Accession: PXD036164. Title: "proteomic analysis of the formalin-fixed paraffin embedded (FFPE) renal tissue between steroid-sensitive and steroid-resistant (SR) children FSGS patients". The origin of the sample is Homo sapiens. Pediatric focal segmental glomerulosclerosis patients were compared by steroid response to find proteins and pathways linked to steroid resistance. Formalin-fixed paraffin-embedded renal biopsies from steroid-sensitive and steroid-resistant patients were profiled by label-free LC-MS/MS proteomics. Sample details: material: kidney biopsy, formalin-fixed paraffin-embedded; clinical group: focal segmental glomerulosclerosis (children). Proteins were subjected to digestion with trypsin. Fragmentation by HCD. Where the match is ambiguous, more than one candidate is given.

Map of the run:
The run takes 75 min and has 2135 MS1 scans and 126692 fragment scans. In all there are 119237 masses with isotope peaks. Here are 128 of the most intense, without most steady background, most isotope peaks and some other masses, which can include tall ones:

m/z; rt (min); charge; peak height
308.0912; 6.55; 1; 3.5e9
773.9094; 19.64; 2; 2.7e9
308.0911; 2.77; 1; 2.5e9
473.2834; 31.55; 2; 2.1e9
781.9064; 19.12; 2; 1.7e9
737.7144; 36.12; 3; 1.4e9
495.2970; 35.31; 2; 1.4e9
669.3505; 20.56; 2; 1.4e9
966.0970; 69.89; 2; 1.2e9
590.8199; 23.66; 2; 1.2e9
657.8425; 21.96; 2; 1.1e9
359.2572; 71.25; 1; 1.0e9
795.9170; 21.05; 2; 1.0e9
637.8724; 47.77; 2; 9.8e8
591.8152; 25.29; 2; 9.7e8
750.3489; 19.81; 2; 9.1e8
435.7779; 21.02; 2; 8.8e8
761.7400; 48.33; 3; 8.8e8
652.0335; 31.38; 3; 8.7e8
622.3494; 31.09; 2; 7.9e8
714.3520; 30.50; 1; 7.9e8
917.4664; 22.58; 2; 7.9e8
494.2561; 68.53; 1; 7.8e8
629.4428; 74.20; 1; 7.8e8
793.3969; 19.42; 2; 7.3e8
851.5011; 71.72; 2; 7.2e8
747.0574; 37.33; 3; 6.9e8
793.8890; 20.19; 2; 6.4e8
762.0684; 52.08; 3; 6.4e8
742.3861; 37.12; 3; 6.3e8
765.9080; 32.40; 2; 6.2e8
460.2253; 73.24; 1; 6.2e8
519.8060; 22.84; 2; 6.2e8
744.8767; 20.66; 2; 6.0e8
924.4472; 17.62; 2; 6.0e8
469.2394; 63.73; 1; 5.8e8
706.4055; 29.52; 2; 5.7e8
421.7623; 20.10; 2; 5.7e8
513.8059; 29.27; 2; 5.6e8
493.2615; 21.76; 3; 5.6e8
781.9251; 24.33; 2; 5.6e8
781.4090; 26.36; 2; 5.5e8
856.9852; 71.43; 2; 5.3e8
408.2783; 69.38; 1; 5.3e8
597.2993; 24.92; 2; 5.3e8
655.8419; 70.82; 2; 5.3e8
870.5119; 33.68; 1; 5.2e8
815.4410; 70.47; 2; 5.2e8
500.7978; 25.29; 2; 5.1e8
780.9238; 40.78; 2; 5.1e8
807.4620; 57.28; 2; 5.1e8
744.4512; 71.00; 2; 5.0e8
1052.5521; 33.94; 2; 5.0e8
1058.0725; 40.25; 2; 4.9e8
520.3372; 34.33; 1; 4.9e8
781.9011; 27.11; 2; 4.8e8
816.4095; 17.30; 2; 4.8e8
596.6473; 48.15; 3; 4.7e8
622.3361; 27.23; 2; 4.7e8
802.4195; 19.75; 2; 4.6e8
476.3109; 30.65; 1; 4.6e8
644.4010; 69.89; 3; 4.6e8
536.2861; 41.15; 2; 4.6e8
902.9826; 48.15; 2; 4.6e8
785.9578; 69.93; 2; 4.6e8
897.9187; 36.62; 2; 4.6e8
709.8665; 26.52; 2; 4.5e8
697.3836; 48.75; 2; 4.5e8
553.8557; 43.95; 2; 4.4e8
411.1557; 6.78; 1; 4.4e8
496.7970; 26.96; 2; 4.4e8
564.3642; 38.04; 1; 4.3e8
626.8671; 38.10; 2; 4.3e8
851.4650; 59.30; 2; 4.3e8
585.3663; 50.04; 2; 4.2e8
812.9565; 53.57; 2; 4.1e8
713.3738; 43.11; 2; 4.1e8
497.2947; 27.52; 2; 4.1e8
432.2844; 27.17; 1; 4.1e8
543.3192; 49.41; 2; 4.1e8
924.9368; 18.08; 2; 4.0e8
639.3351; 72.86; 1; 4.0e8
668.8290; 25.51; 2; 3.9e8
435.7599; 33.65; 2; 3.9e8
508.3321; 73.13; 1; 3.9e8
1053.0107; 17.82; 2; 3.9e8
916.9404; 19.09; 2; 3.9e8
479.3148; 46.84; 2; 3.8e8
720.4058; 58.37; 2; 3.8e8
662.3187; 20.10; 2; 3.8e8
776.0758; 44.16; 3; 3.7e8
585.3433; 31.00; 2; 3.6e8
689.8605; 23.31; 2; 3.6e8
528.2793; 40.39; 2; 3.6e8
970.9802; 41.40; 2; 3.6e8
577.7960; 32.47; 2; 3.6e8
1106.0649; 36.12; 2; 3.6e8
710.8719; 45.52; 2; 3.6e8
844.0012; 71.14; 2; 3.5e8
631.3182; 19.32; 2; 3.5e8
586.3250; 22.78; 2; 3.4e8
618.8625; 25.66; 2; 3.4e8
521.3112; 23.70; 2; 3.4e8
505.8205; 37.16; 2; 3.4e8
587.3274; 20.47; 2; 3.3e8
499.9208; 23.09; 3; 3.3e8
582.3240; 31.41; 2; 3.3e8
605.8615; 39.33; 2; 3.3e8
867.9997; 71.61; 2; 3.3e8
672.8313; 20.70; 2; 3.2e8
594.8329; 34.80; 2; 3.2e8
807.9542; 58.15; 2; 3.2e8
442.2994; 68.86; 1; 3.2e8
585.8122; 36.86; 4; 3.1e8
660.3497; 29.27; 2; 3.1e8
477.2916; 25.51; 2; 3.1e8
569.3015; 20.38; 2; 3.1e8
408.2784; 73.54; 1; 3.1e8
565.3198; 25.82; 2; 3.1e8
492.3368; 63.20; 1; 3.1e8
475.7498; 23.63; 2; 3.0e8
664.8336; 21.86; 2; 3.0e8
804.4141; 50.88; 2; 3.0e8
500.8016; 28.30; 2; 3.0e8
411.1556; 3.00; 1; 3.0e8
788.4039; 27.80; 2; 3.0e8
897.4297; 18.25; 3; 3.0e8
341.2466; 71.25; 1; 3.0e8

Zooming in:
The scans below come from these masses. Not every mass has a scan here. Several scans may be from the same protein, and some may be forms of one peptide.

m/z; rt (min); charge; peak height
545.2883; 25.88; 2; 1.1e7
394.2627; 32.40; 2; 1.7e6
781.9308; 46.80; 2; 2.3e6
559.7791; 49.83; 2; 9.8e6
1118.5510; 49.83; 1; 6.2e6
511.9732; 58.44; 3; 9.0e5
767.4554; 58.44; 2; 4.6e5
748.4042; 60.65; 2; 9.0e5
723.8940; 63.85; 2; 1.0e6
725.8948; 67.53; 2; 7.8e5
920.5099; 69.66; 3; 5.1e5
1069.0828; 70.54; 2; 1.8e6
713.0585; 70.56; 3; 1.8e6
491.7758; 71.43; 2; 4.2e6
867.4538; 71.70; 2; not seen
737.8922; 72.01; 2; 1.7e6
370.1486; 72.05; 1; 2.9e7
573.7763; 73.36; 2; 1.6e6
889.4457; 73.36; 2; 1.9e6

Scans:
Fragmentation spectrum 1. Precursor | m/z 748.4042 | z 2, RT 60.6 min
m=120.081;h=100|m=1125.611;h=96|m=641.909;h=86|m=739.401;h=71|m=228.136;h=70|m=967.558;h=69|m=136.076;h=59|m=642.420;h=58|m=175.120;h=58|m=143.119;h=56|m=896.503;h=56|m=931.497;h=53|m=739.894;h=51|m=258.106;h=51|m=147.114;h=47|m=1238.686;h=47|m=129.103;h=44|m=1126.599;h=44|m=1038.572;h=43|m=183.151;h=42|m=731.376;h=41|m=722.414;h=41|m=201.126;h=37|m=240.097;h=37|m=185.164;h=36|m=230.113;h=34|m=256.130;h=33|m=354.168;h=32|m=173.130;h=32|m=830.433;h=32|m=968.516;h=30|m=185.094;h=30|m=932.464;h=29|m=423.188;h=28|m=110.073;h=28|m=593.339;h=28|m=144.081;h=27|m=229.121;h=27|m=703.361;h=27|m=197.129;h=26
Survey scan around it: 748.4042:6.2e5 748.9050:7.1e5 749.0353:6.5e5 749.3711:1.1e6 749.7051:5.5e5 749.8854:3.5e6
Hits:
1. QEISAAFK[+27.9949]TLFGR (prob. 85%)
Fragment matches:
175.120 → y1
593.339 → y5
896.503 → y7
1038.572 → y9
1125.611 → y10
1238.686 → y11
258.106 → b2
240.097 → b2-H2O
354.168 → b3-NH3
230.113 → a2
739.401 → p-H2O 2+
739.894 → p-NH3 2+
120.081 → F immonium

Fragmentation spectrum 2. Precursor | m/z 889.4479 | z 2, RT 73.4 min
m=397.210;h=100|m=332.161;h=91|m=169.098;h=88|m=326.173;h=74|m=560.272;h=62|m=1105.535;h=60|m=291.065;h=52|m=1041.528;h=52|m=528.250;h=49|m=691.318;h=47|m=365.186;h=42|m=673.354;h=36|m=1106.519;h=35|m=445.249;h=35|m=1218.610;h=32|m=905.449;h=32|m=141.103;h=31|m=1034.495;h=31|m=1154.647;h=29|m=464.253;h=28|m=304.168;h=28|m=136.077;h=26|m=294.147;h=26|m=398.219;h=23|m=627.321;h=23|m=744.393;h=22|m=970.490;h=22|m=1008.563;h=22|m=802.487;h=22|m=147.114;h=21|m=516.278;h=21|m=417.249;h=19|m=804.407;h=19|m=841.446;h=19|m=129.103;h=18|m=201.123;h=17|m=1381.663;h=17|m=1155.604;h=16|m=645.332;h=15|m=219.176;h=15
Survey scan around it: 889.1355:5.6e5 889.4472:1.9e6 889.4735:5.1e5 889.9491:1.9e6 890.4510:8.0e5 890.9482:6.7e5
Hits:
1. [+27.9949]-SIPAYLAETLYYAM[+15.9949]K (prob. 90%)
Fragment matches:
147.114 → y1
294.147 → y2
365.186 → y3
528.250 → y4
691.318 → y5
804.407 → y6
905.449 → y7
1034.495 → y8
1105.535 → y9
1218.610 → y10
1381.663 → y11
326.173 → b3
397.210 → b4
560.272 → b5
673.354 → b6
744.393 → b7
129.103 → y1-H2O
464.253 → y4-CH4SO
627.321 → y5-CH4SO
841.446 → y7-CH4SO
970.490 → y8-CH4SO
1041.528 → y9-CH4SO
201.123 → a2
141.103 → internal PA-CO
169.098 → internal PA
332.161 → internal PAY
445.249 → internal IPAY
136.077 → Y immonium

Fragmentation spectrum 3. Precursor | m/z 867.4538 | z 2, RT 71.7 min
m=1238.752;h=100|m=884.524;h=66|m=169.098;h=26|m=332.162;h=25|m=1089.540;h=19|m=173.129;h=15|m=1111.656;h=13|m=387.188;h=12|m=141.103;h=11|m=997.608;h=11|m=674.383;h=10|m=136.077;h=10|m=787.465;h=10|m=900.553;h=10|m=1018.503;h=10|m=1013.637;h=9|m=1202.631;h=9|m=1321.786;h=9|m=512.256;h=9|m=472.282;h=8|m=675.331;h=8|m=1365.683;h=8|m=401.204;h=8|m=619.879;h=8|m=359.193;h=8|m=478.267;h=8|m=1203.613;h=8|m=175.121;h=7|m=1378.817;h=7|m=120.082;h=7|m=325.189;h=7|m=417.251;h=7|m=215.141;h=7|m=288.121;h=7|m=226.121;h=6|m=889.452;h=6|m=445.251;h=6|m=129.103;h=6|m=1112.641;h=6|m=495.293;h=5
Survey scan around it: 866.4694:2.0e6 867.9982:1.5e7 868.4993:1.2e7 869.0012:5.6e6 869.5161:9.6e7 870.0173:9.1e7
Hits:
1. SIPAYLAETLYYAMK (prob. 90%)
Fragment matches:
512.256 → y4
675.331 → y5
889.452 → y7
1018.503 → y8
1089.540 → y9
1202.631 → y10
1365.683 → y11
129.103 → y1-H2O
332.162 → y3-NH3
173.129 → a2
445.251 → internal IPAY
136.077 → Y immonium
Probable second peptide in the scan: EGGLGPLNIPLLADVTR, 2+, precursor 868.00. Ions: y1 175.121, y8 884.524, y9 997.608, y10 1111.656, y12 1321.786, y13 1378.817

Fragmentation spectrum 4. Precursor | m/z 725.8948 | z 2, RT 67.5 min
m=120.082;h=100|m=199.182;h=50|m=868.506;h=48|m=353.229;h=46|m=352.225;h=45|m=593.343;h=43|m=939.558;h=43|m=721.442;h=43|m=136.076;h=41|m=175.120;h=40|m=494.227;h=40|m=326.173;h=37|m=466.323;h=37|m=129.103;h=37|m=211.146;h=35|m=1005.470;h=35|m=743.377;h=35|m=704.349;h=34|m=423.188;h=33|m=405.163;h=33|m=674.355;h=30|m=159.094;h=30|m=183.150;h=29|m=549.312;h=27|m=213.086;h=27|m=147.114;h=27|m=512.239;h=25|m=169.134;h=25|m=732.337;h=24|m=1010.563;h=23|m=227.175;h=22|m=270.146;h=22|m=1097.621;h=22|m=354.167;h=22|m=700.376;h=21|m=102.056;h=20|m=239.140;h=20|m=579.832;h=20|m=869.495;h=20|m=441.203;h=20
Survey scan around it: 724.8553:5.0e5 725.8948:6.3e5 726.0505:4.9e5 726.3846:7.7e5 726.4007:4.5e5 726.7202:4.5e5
Hits:
1. [-17.0265]-QEISAAFKTLFGR (prob. 99%)
Fragment matches:
175.120 → y1
593.343 → y5
721.442 → y6
868.506 → y7
939.558 → y8
1010.563 → y9
1097.621 → y10
549.312 → y10 2+
354.167 → b3
441.203 → b4
512.239 → b5
352.225 → y6-H2O 2+
423.188 → b4-H2O
494.227 → b5-H2O
213.086 → a2
326.173 → a3
102.056 → E immonium
120.082 → F immonium

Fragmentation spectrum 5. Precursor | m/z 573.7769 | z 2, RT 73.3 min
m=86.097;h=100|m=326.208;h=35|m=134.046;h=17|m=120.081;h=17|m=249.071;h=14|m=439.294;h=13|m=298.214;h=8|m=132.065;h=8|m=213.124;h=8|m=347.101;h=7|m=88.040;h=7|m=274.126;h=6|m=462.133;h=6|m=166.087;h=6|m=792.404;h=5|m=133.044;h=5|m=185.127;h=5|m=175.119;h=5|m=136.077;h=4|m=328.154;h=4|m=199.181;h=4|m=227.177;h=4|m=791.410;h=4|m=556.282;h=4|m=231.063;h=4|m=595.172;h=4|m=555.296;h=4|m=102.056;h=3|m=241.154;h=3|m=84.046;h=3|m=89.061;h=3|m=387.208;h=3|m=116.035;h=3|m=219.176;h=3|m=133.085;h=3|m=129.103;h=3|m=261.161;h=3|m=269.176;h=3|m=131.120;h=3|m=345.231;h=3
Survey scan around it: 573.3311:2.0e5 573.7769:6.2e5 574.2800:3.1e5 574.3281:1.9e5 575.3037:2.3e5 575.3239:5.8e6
Hits:
1. [+27.9949]-ALLLLC[+57.0215]GEDD (prob. 85%)
Fragment matches:
134.046 → y1
249.071 → y2
595.172 → y5
213.124 → b2
326.208 → b3
439.294 → b4
116.035 → y1-H2O
231.063 → y2-H2O
185.127 → a2
298.214 → a3
199.181 → internal LL-CO
227.177 → internal LL
274.126 → internal LC[+57.0215]
347.101 → internal C[+57.0215]GE
387.208 → internal LLC[+57.0215]
462.133 → internal C[+57.0215]GED
84.046 → E-H2O immonium
86.097 → L/I immonium
88.040 → D immonium
102.056 → E immonium
133.044 → C(cam) immonium

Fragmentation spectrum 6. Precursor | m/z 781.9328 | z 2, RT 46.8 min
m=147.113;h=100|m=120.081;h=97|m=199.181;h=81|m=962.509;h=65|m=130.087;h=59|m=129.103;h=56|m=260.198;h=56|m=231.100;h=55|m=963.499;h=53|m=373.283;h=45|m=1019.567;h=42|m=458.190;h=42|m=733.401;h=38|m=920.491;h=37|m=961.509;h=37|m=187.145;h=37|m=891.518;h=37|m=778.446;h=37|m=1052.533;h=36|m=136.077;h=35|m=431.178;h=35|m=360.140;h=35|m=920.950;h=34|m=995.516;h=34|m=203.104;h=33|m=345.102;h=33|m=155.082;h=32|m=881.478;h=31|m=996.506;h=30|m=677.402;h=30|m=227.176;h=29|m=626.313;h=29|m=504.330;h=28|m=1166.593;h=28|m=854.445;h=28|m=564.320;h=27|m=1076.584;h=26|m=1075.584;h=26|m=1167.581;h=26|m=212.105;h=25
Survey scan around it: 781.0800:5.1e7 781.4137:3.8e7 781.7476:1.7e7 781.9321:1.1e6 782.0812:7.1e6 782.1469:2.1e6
Hits:
1. TEEALQLYNQIIK (prob. 98%)
Fragment matches:
147.113 → y1
260.198 → y2
373.283 → y3
778.446 → y6
891.518 → y7
231.100 → b2
360.140 → b3
431.178 → b4
129.103 → y1-H2O
130.087 → y1-NH3
203.104 → a2
136.077 → Y immonium

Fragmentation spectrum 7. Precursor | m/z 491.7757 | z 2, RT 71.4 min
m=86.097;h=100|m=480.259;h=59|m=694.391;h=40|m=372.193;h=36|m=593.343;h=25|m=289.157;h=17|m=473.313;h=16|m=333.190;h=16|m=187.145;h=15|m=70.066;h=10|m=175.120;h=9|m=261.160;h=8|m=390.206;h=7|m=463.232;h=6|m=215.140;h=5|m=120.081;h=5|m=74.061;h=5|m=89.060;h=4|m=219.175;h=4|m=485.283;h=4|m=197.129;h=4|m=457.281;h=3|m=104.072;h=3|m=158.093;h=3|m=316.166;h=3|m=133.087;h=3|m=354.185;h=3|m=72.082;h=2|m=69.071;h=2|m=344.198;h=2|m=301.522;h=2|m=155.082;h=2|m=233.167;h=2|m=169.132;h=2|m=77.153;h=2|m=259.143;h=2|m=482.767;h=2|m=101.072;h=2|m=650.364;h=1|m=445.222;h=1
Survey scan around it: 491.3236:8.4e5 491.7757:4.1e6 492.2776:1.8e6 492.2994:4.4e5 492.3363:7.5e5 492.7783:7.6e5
Hits:
1. [+27.9949]-FITIFGTR (prob. 85%)
Fragment matches:
175.120 → y1
333.190 → y3
480.259 → y4
593.343 → y5
694.391 → y6
289.157 → b2
390.206 → b3
650.364 → b5
158.093 → y1-NH3
259.143 → y2-NH3
316.166 → y3-NH3
463.232 → y4-NH3
372.193 → b3-H2O
485.283 → b4-H2O
261.160 → a2
482.767 → p-H2O 2+
187.145 → internal IT-CO
197.129 → internal IT-H2O
215.140 → internal IT
74.061 → T immonium
86.097 → L/I immonium
120.081 → F immonium

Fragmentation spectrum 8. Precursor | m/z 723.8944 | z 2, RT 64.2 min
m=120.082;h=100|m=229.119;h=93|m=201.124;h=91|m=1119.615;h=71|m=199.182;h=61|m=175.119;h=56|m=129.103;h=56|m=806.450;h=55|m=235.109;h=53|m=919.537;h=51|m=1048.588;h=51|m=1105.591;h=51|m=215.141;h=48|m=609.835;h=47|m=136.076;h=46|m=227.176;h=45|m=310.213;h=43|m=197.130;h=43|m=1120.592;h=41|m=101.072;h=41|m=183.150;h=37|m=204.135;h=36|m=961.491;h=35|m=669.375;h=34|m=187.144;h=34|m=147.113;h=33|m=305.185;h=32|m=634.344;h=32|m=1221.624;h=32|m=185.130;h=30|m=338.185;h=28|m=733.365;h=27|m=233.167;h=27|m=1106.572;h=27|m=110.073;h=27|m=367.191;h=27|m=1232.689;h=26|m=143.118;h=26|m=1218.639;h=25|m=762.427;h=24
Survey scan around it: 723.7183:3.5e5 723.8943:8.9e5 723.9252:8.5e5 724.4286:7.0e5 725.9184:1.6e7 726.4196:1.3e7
Hits:
1. DLLDDLKSELTGK (prob. 99%)
Fragment matches:
147.113 → y1
204.135 → y2
305.185 → y3
634.344 → y6
762.427 → y7
1105.591 → y10
609.835 → y11 2+
229.119 → b2
129.103 → y1-H2O
201.124 → a2
Probable second peptide in the scan: LTLAELNQILYR, 2+, precursor 723.93. Ions: y1 175.119, b2 215.141, y2 338.185, y6 806.450, y7 919.537, y8 1048.588, y9 1119.615

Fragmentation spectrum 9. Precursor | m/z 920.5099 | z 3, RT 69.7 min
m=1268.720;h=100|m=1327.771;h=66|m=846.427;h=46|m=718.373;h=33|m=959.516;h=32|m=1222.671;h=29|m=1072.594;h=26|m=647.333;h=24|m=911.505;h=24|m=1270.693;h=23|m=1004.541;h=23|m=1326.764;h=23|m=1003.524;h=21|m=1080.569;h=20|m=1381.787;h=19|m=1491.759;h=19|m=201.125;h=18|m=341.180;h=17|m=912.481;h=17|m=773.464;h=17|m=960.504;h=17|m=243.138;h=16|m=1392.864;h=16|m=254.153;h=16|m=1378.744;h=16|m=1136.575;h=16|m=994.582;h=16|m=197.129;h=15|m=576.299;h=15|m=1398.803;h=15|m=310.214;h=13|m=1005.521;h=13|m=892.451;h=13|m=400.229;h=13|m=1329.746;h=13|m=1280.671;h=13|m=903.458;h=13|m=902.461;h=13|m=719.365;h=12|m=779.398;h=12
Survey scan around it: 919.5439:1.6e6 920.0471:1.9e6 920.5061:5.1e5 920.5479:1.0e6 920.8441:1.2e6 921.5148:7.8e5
Hits:
1. ISASLQSQSPEHLLPVLIQAAQLC[+57.0215]R (prob. 90%)
Fragment matches:
576.299 → y4
647.333 → y5
718.373 → y6
846.427 → y7
959.516 → y8
1072.594 → y9
1268.720 → y11
1381.787 → y12
1080.569 → y19 2+
201.125 → b2
902.461 → b9
1491.759 → b14
254.153 → b3-H2O
341.180 → b4-H2O
197.129 → internal PV
310.214 → internal LPV
903.458 → b9 iso1

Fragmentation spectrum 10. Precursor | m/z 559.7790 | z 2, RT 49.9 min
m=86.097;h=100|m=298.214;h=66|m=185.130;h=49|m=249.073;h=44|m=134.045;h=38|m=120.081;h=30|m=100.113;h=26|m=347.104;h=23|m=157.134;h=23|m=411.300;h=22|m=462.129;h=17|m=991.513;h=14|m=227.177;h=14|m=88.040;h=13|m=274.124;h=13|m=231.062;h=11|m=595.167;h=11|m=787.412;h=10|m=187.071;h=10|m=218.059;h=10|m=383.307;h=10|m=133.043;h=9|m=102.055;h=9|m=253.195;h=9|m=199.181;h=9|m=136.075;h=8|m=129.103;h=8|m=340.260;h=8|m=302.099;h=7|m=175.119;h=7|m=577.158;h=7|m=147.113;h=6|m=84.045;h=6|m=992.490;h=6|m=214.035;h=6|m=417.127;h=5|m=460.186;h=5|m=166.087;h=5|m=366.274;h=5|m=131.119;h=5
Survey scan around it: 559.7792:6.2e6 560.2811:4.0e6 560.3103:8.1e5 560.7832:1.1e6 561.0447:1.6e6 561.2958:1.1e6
Against scan 5, the neutral mass is about 28.00 Da lighter. The peaks in common include scan 5's y1, y2 and y5. Moved by the same mass: that scan's b2 to 185.130, b3 to 298.214, b4 to 411.300.
Hits:
1. ALLLLC[+57.0215]GEDD (prob. 99%)
Fragment matches:
134.045 → y1
249.073 → y2
595.167 → y5
185.130 → b2
298.214 → b3
411.300 → b4
231.062 → y2-H2O
417.127 → y4-H2O
577.158 → y5-H2O
157.134 → a2
187.071 → internal GE
199.181 → internal LL-CO
218.059 → internal C[+57.0215]G
227.177 → internal LL
274.124 → internal LC[+57.0215]
302.099 → internal GED
340.260 → internal LLL
347.104 → internal C[+57.0215]GE
460.186 → internal LC[+57.0215]GE
462.129 → internal C[+57.0215]GED
84.045 → E-H2O immonium
86.097 → L/I immonium
88.040 → D immonium
102.055 → E immonium
133.043 → C(cam) immonium

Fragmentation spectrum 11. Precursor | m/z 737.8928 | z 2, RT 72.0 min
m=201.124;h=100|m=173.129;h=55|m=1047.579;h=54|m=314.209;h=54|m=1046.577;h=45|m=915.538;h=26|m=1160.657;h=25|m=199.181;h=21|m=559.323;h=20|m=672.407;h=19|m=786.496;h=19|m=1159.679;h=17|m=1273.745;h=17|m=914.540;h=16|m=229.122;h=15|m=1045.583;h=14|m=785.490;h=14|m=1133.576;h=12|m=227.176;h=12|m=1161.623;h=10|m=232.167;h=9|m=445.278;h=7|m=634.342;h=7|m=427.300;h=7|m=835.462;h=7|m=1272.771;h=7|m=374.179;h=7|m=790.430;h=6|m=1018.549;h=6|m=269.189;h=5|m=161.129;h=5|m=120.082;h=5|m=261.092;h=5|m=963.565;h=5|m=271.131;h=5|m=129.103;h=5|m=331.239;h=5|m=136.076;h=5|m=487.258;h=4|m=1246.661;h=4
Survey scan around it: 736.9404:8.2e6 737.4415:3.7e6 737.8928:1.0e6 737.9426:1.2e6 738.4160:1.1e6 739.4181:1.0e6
Hits:
1. DLLDDLK[+27.9949]SELTGK (prob. 40%)
Fragment matches:
634.342 → y6
790.430 → y7
1018.549 → y9
1133.576 → y10
1246.661 → y11
229.122 → b2
129.103 → y1-H2O
201.124 → a2
314.209 → a3

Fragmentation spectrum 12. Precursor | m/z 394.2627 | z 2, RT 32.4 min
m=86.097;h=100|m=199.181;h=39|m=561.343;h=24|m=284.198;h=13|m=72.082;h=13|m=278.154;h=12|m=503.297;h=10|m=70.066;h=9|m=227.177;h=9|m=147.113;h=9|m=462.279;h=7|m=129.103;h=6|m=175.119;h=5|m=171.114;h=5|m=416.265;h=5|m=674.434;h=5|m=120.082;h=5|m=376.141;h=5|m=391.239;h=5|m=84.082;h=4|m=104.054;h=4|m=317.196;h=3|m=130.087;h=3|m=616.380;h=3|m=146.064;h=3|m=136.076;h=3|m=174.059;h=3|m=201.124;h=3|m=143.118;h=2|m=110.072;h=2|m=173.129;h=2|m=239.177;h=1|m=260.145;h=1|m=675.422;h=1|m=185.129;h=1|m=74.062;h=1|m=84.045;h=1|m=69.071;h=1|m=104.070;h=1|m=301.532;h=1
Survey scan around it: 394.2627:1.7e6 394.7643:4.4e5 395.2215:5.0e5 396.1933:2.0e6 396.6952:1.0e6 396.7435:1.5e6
Hits:
1. LIVALMK (prob. 98%)
Fragment matches:
147.113 → y1
278.154 → y2
391.239 → y3
462.279 → y4
561.343 → y5
674.434 → y6
227.177 → b2
129.103 → y1-H2O
130.087 → y1-NH3
260.145 → y2-H2O
199.181 → a2
143.118 → internal VA-CO
171.114 → internal VA
185.129 → internal AL
284.198 → internal IVA
72.082 → V immonium
84.082 → K-NH3 immonium
86.097 → L/I immonium
104.054 → M immonium

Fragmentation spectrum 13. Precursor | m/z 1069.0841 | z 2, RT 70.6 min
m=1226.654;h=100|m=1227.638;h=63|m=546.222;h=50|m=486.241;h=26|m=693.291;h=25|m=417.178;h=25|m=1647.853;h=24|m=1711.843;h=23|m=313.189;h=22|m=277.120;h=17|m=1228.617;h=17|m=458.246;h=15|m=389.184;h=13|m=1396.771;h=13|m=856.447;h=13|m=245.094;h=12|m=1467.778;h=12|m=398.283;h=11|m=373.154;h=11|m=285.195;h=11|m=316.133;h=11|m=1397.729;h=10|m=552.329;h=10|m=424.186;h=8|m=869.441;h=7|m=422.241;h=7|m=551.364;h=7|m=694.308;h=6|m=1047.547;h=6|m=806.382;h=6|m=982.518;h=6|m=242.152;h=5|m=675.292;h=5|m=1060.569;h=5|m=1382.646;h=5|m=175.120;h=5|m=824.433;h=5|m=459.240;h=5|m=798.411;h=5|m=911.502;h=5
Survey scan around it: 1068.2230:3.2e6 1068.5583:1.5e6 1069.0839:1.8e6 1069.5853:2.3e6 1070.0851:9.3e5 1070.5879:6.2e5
Hits:
1. IAAGLPM[+15.9949]AGIPFLTTDLTYR (prob. 90%)
Fragment matches:
175.120 → y1
869.441 → y7
982.518 → y8
1226.654 → y10
1396.771 → y12
1467.778 → y13
1711.843 → y15
856.447 → y15 2+
313.189 → b4
798.411 → b9
911.502 → b10
285.195 → a4
1060.569 → p-NH3 2+
242.152 → internal AGL
316.133 → internal PM[+15.9949]A
373.154 → internal PM[+15.9949]AG
486.241 → internal PM[+15.9949]AGI

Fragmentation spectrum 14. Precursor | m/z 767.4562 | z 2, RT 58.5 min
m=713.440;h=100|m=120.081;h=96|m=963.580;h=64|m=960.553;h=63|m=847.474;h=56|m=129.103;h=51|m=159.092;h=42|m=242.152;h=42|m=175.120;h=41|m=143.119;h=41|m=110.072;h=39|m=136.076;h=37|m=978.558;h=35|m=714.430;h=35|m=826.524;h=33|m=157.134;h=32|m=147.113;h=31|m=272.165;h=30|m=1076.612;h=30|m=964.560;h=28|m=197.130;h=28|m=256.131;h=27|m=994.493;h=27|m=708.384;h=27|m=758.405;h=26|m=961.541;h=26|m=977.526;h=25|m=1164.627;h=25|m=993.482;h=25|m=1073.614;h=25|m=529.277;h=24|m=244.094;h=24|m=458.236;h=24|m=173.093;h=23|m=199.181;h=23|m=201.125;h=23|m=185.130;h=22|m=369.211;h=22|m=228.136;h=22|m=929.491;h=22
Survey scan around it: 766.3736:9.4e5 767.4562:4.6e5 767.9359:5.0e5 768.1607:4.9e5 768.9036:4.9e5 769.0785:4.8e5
Hits:
1. TAVWLHIPILQSR (prob. 99%)
Fragment matches:
175.120 → y1
713.440 → y6
826.524 → y7
963.580 → y8
173.093 → b2
272.165 → b3
458.236 → b4
708.384 → b6
110.072 → H immonium
159.092 → W immonium

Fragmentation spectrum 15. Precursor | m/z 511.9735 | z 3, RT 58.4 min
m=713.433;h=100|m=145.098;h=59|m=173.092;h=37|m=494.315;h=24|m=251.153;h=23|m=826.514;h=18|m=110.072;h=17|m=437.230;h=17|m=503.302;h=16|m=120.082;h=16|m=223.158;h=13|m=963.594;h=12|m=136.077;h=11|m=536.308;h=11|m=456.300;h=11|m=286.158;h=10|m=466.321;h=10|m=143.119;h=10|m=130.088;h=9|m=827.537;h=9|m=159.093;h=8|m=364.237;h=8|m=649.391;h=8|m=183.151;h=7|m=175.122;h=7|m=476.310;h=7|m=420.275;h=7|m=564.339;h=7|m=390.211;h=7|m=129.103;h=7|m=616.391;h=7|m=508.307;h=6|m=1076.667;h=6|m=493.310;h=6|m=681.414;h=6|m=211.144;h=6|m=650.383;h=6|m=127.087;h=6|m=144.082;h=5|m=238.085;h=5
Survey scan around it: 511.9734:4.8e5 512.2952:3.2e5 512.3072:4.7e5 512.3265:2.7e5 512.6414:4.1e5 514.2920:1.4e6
The same neutral mass as scan 14, at another charge and at about the same time. Shared peaks include that scan's b2, y1, y6, y7 and y8.
Hits:
1. TAVWLHIPILQSR (prob. 99%)
Fragment matches:
175.122 → y1
390.211 → y3
503.302 → y4
616.391 → y5
713.433 → y6
826.514 → y7
963.594 → y8
1076.667 → y9
681.414 → y11 2+
173.092 → b2
145.098 → a2
183.151 → internal IP-CO
211.144 → internal IP
223.158 → internal LH-CO
251.153 → internal LH
286.158 → internal VW
364.237 → internal LHI
437.230 → internal WLH
110.072 → H immonium
159.093 → W immonium

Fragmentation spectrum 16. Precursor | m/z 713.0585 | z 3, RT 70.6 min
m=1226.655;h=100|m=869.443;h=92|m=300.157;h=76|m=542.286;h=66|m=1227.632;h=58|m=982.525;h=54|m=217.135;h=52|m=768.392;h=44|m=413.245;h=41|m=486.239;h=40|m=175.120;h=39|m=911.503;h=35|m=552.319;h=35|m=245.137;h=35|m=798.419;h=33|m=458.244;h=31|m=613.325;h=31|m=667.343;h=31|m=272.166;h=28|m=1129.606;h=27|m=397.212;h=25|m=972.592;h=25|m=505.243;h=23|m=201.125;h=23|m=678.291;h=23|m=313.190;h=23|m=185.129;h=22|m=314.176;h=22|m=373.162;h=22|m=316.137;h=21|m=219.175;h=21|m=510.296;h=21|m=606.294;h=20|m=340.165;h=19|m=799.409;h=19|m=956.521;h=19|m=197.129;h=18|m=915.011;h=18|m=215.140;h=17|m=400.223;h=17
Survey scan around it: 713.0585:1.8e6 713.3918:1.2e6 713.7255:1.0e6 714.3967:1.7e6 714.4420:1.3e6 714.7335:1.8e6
The same neutral mass as scan 13, in a different charge state and at about the same time. Recurring here: scan 13's b4, b9, b10, y1, y7, y8 and y10.
Hits:
1. IAAGLPM[+15.9949]AGIPFLTTDLTYR (prob. 99%)
Fragment matches:
175.120 → y1
552.319 → y4
667.343 → y5
768.392 → y6
869.443 → y7
982.525 → y8
1129.606 → y9
1226.655 → y10
185.129 → b2
313.190 → b4
798.419 → b9
911.503 → b10
799.409 → y14-NH3 2+
197.129 → internal LT-H2O
215.140 → internal LT
316.137 → internal PM[+15.9949]A
486.239 → internal PM[+15.9949]AGI

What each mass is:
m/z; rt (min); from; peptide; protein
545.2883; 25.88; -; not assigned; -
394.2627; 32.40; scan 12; LIVALMK; ANXA5 (or a close relative)
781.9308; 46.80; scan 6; TEEALQLYNQIIK; SRP72
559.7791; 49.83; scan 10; ALLLLC[+57.0215]GEDD; ANXA5
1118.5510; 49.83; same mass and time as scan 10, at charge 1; ALLLLC[+57.0215]GEDD; ANXA5
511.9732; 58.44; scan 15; TAVWLHIPILQSR; NUDT6
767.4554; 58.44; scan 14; TAVWLHIPILQSR; NUDT6
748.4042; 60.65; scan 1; QEISAAFK[+27.9949]TLFGR; ANXA5
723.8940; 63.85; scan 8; DLLDDLKSELTGK; ANXA5
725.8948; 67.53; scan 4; [-17.0265]-QEISAAFKTLFGR; ANXA5
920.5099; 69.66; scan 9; ISASLQSQSPEHLLPVLIQAAQLC[+57.0215]R; SRP72
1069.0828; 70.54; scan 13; IAAGLPM[+15.9949]AGIPFLTTDLTYR; TMEM126A
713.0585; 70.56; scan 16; IAAGLPM[+15.9949]AGIPFLTTDLTYR; TMEM126A
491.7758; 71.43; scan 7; [+27.9949]-FITIFGTR; ANXA5
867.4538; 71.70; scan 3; SIPAYLAETLYYAMK; ANXA5
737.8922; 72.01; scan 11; DLLDDLK[+27.9949]SELTGK (only a guess); ANXA5, if the peptide is right
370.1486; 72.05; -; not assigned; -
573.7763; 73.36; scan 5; [+27.9949]-ALLLLC[+57.0215]GEDD; ANXA5
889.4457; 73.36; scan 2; [+27.9949]-SIPAYLAETLYYAM[+15.9949]K; ANXA5

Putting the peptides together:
- Scans 1, 2, 3, 4, 5, 7, 8, 10 and 12: 6 peptides of Annexin A5 (ANXA5, P08758). These scans cover residues 51-76, 80-86, 194-201, 246-260 and 311-320 of its 320 residues. 1 of the peptides could also come from a close relative. Scan 11 may belong here too.
- Scans 6 and 9: 2 peptides of Signal recognition particle subunit SRP72 (SRP72, O76094). These scans cover residues 242-254 and 326-350 of its 671 residues.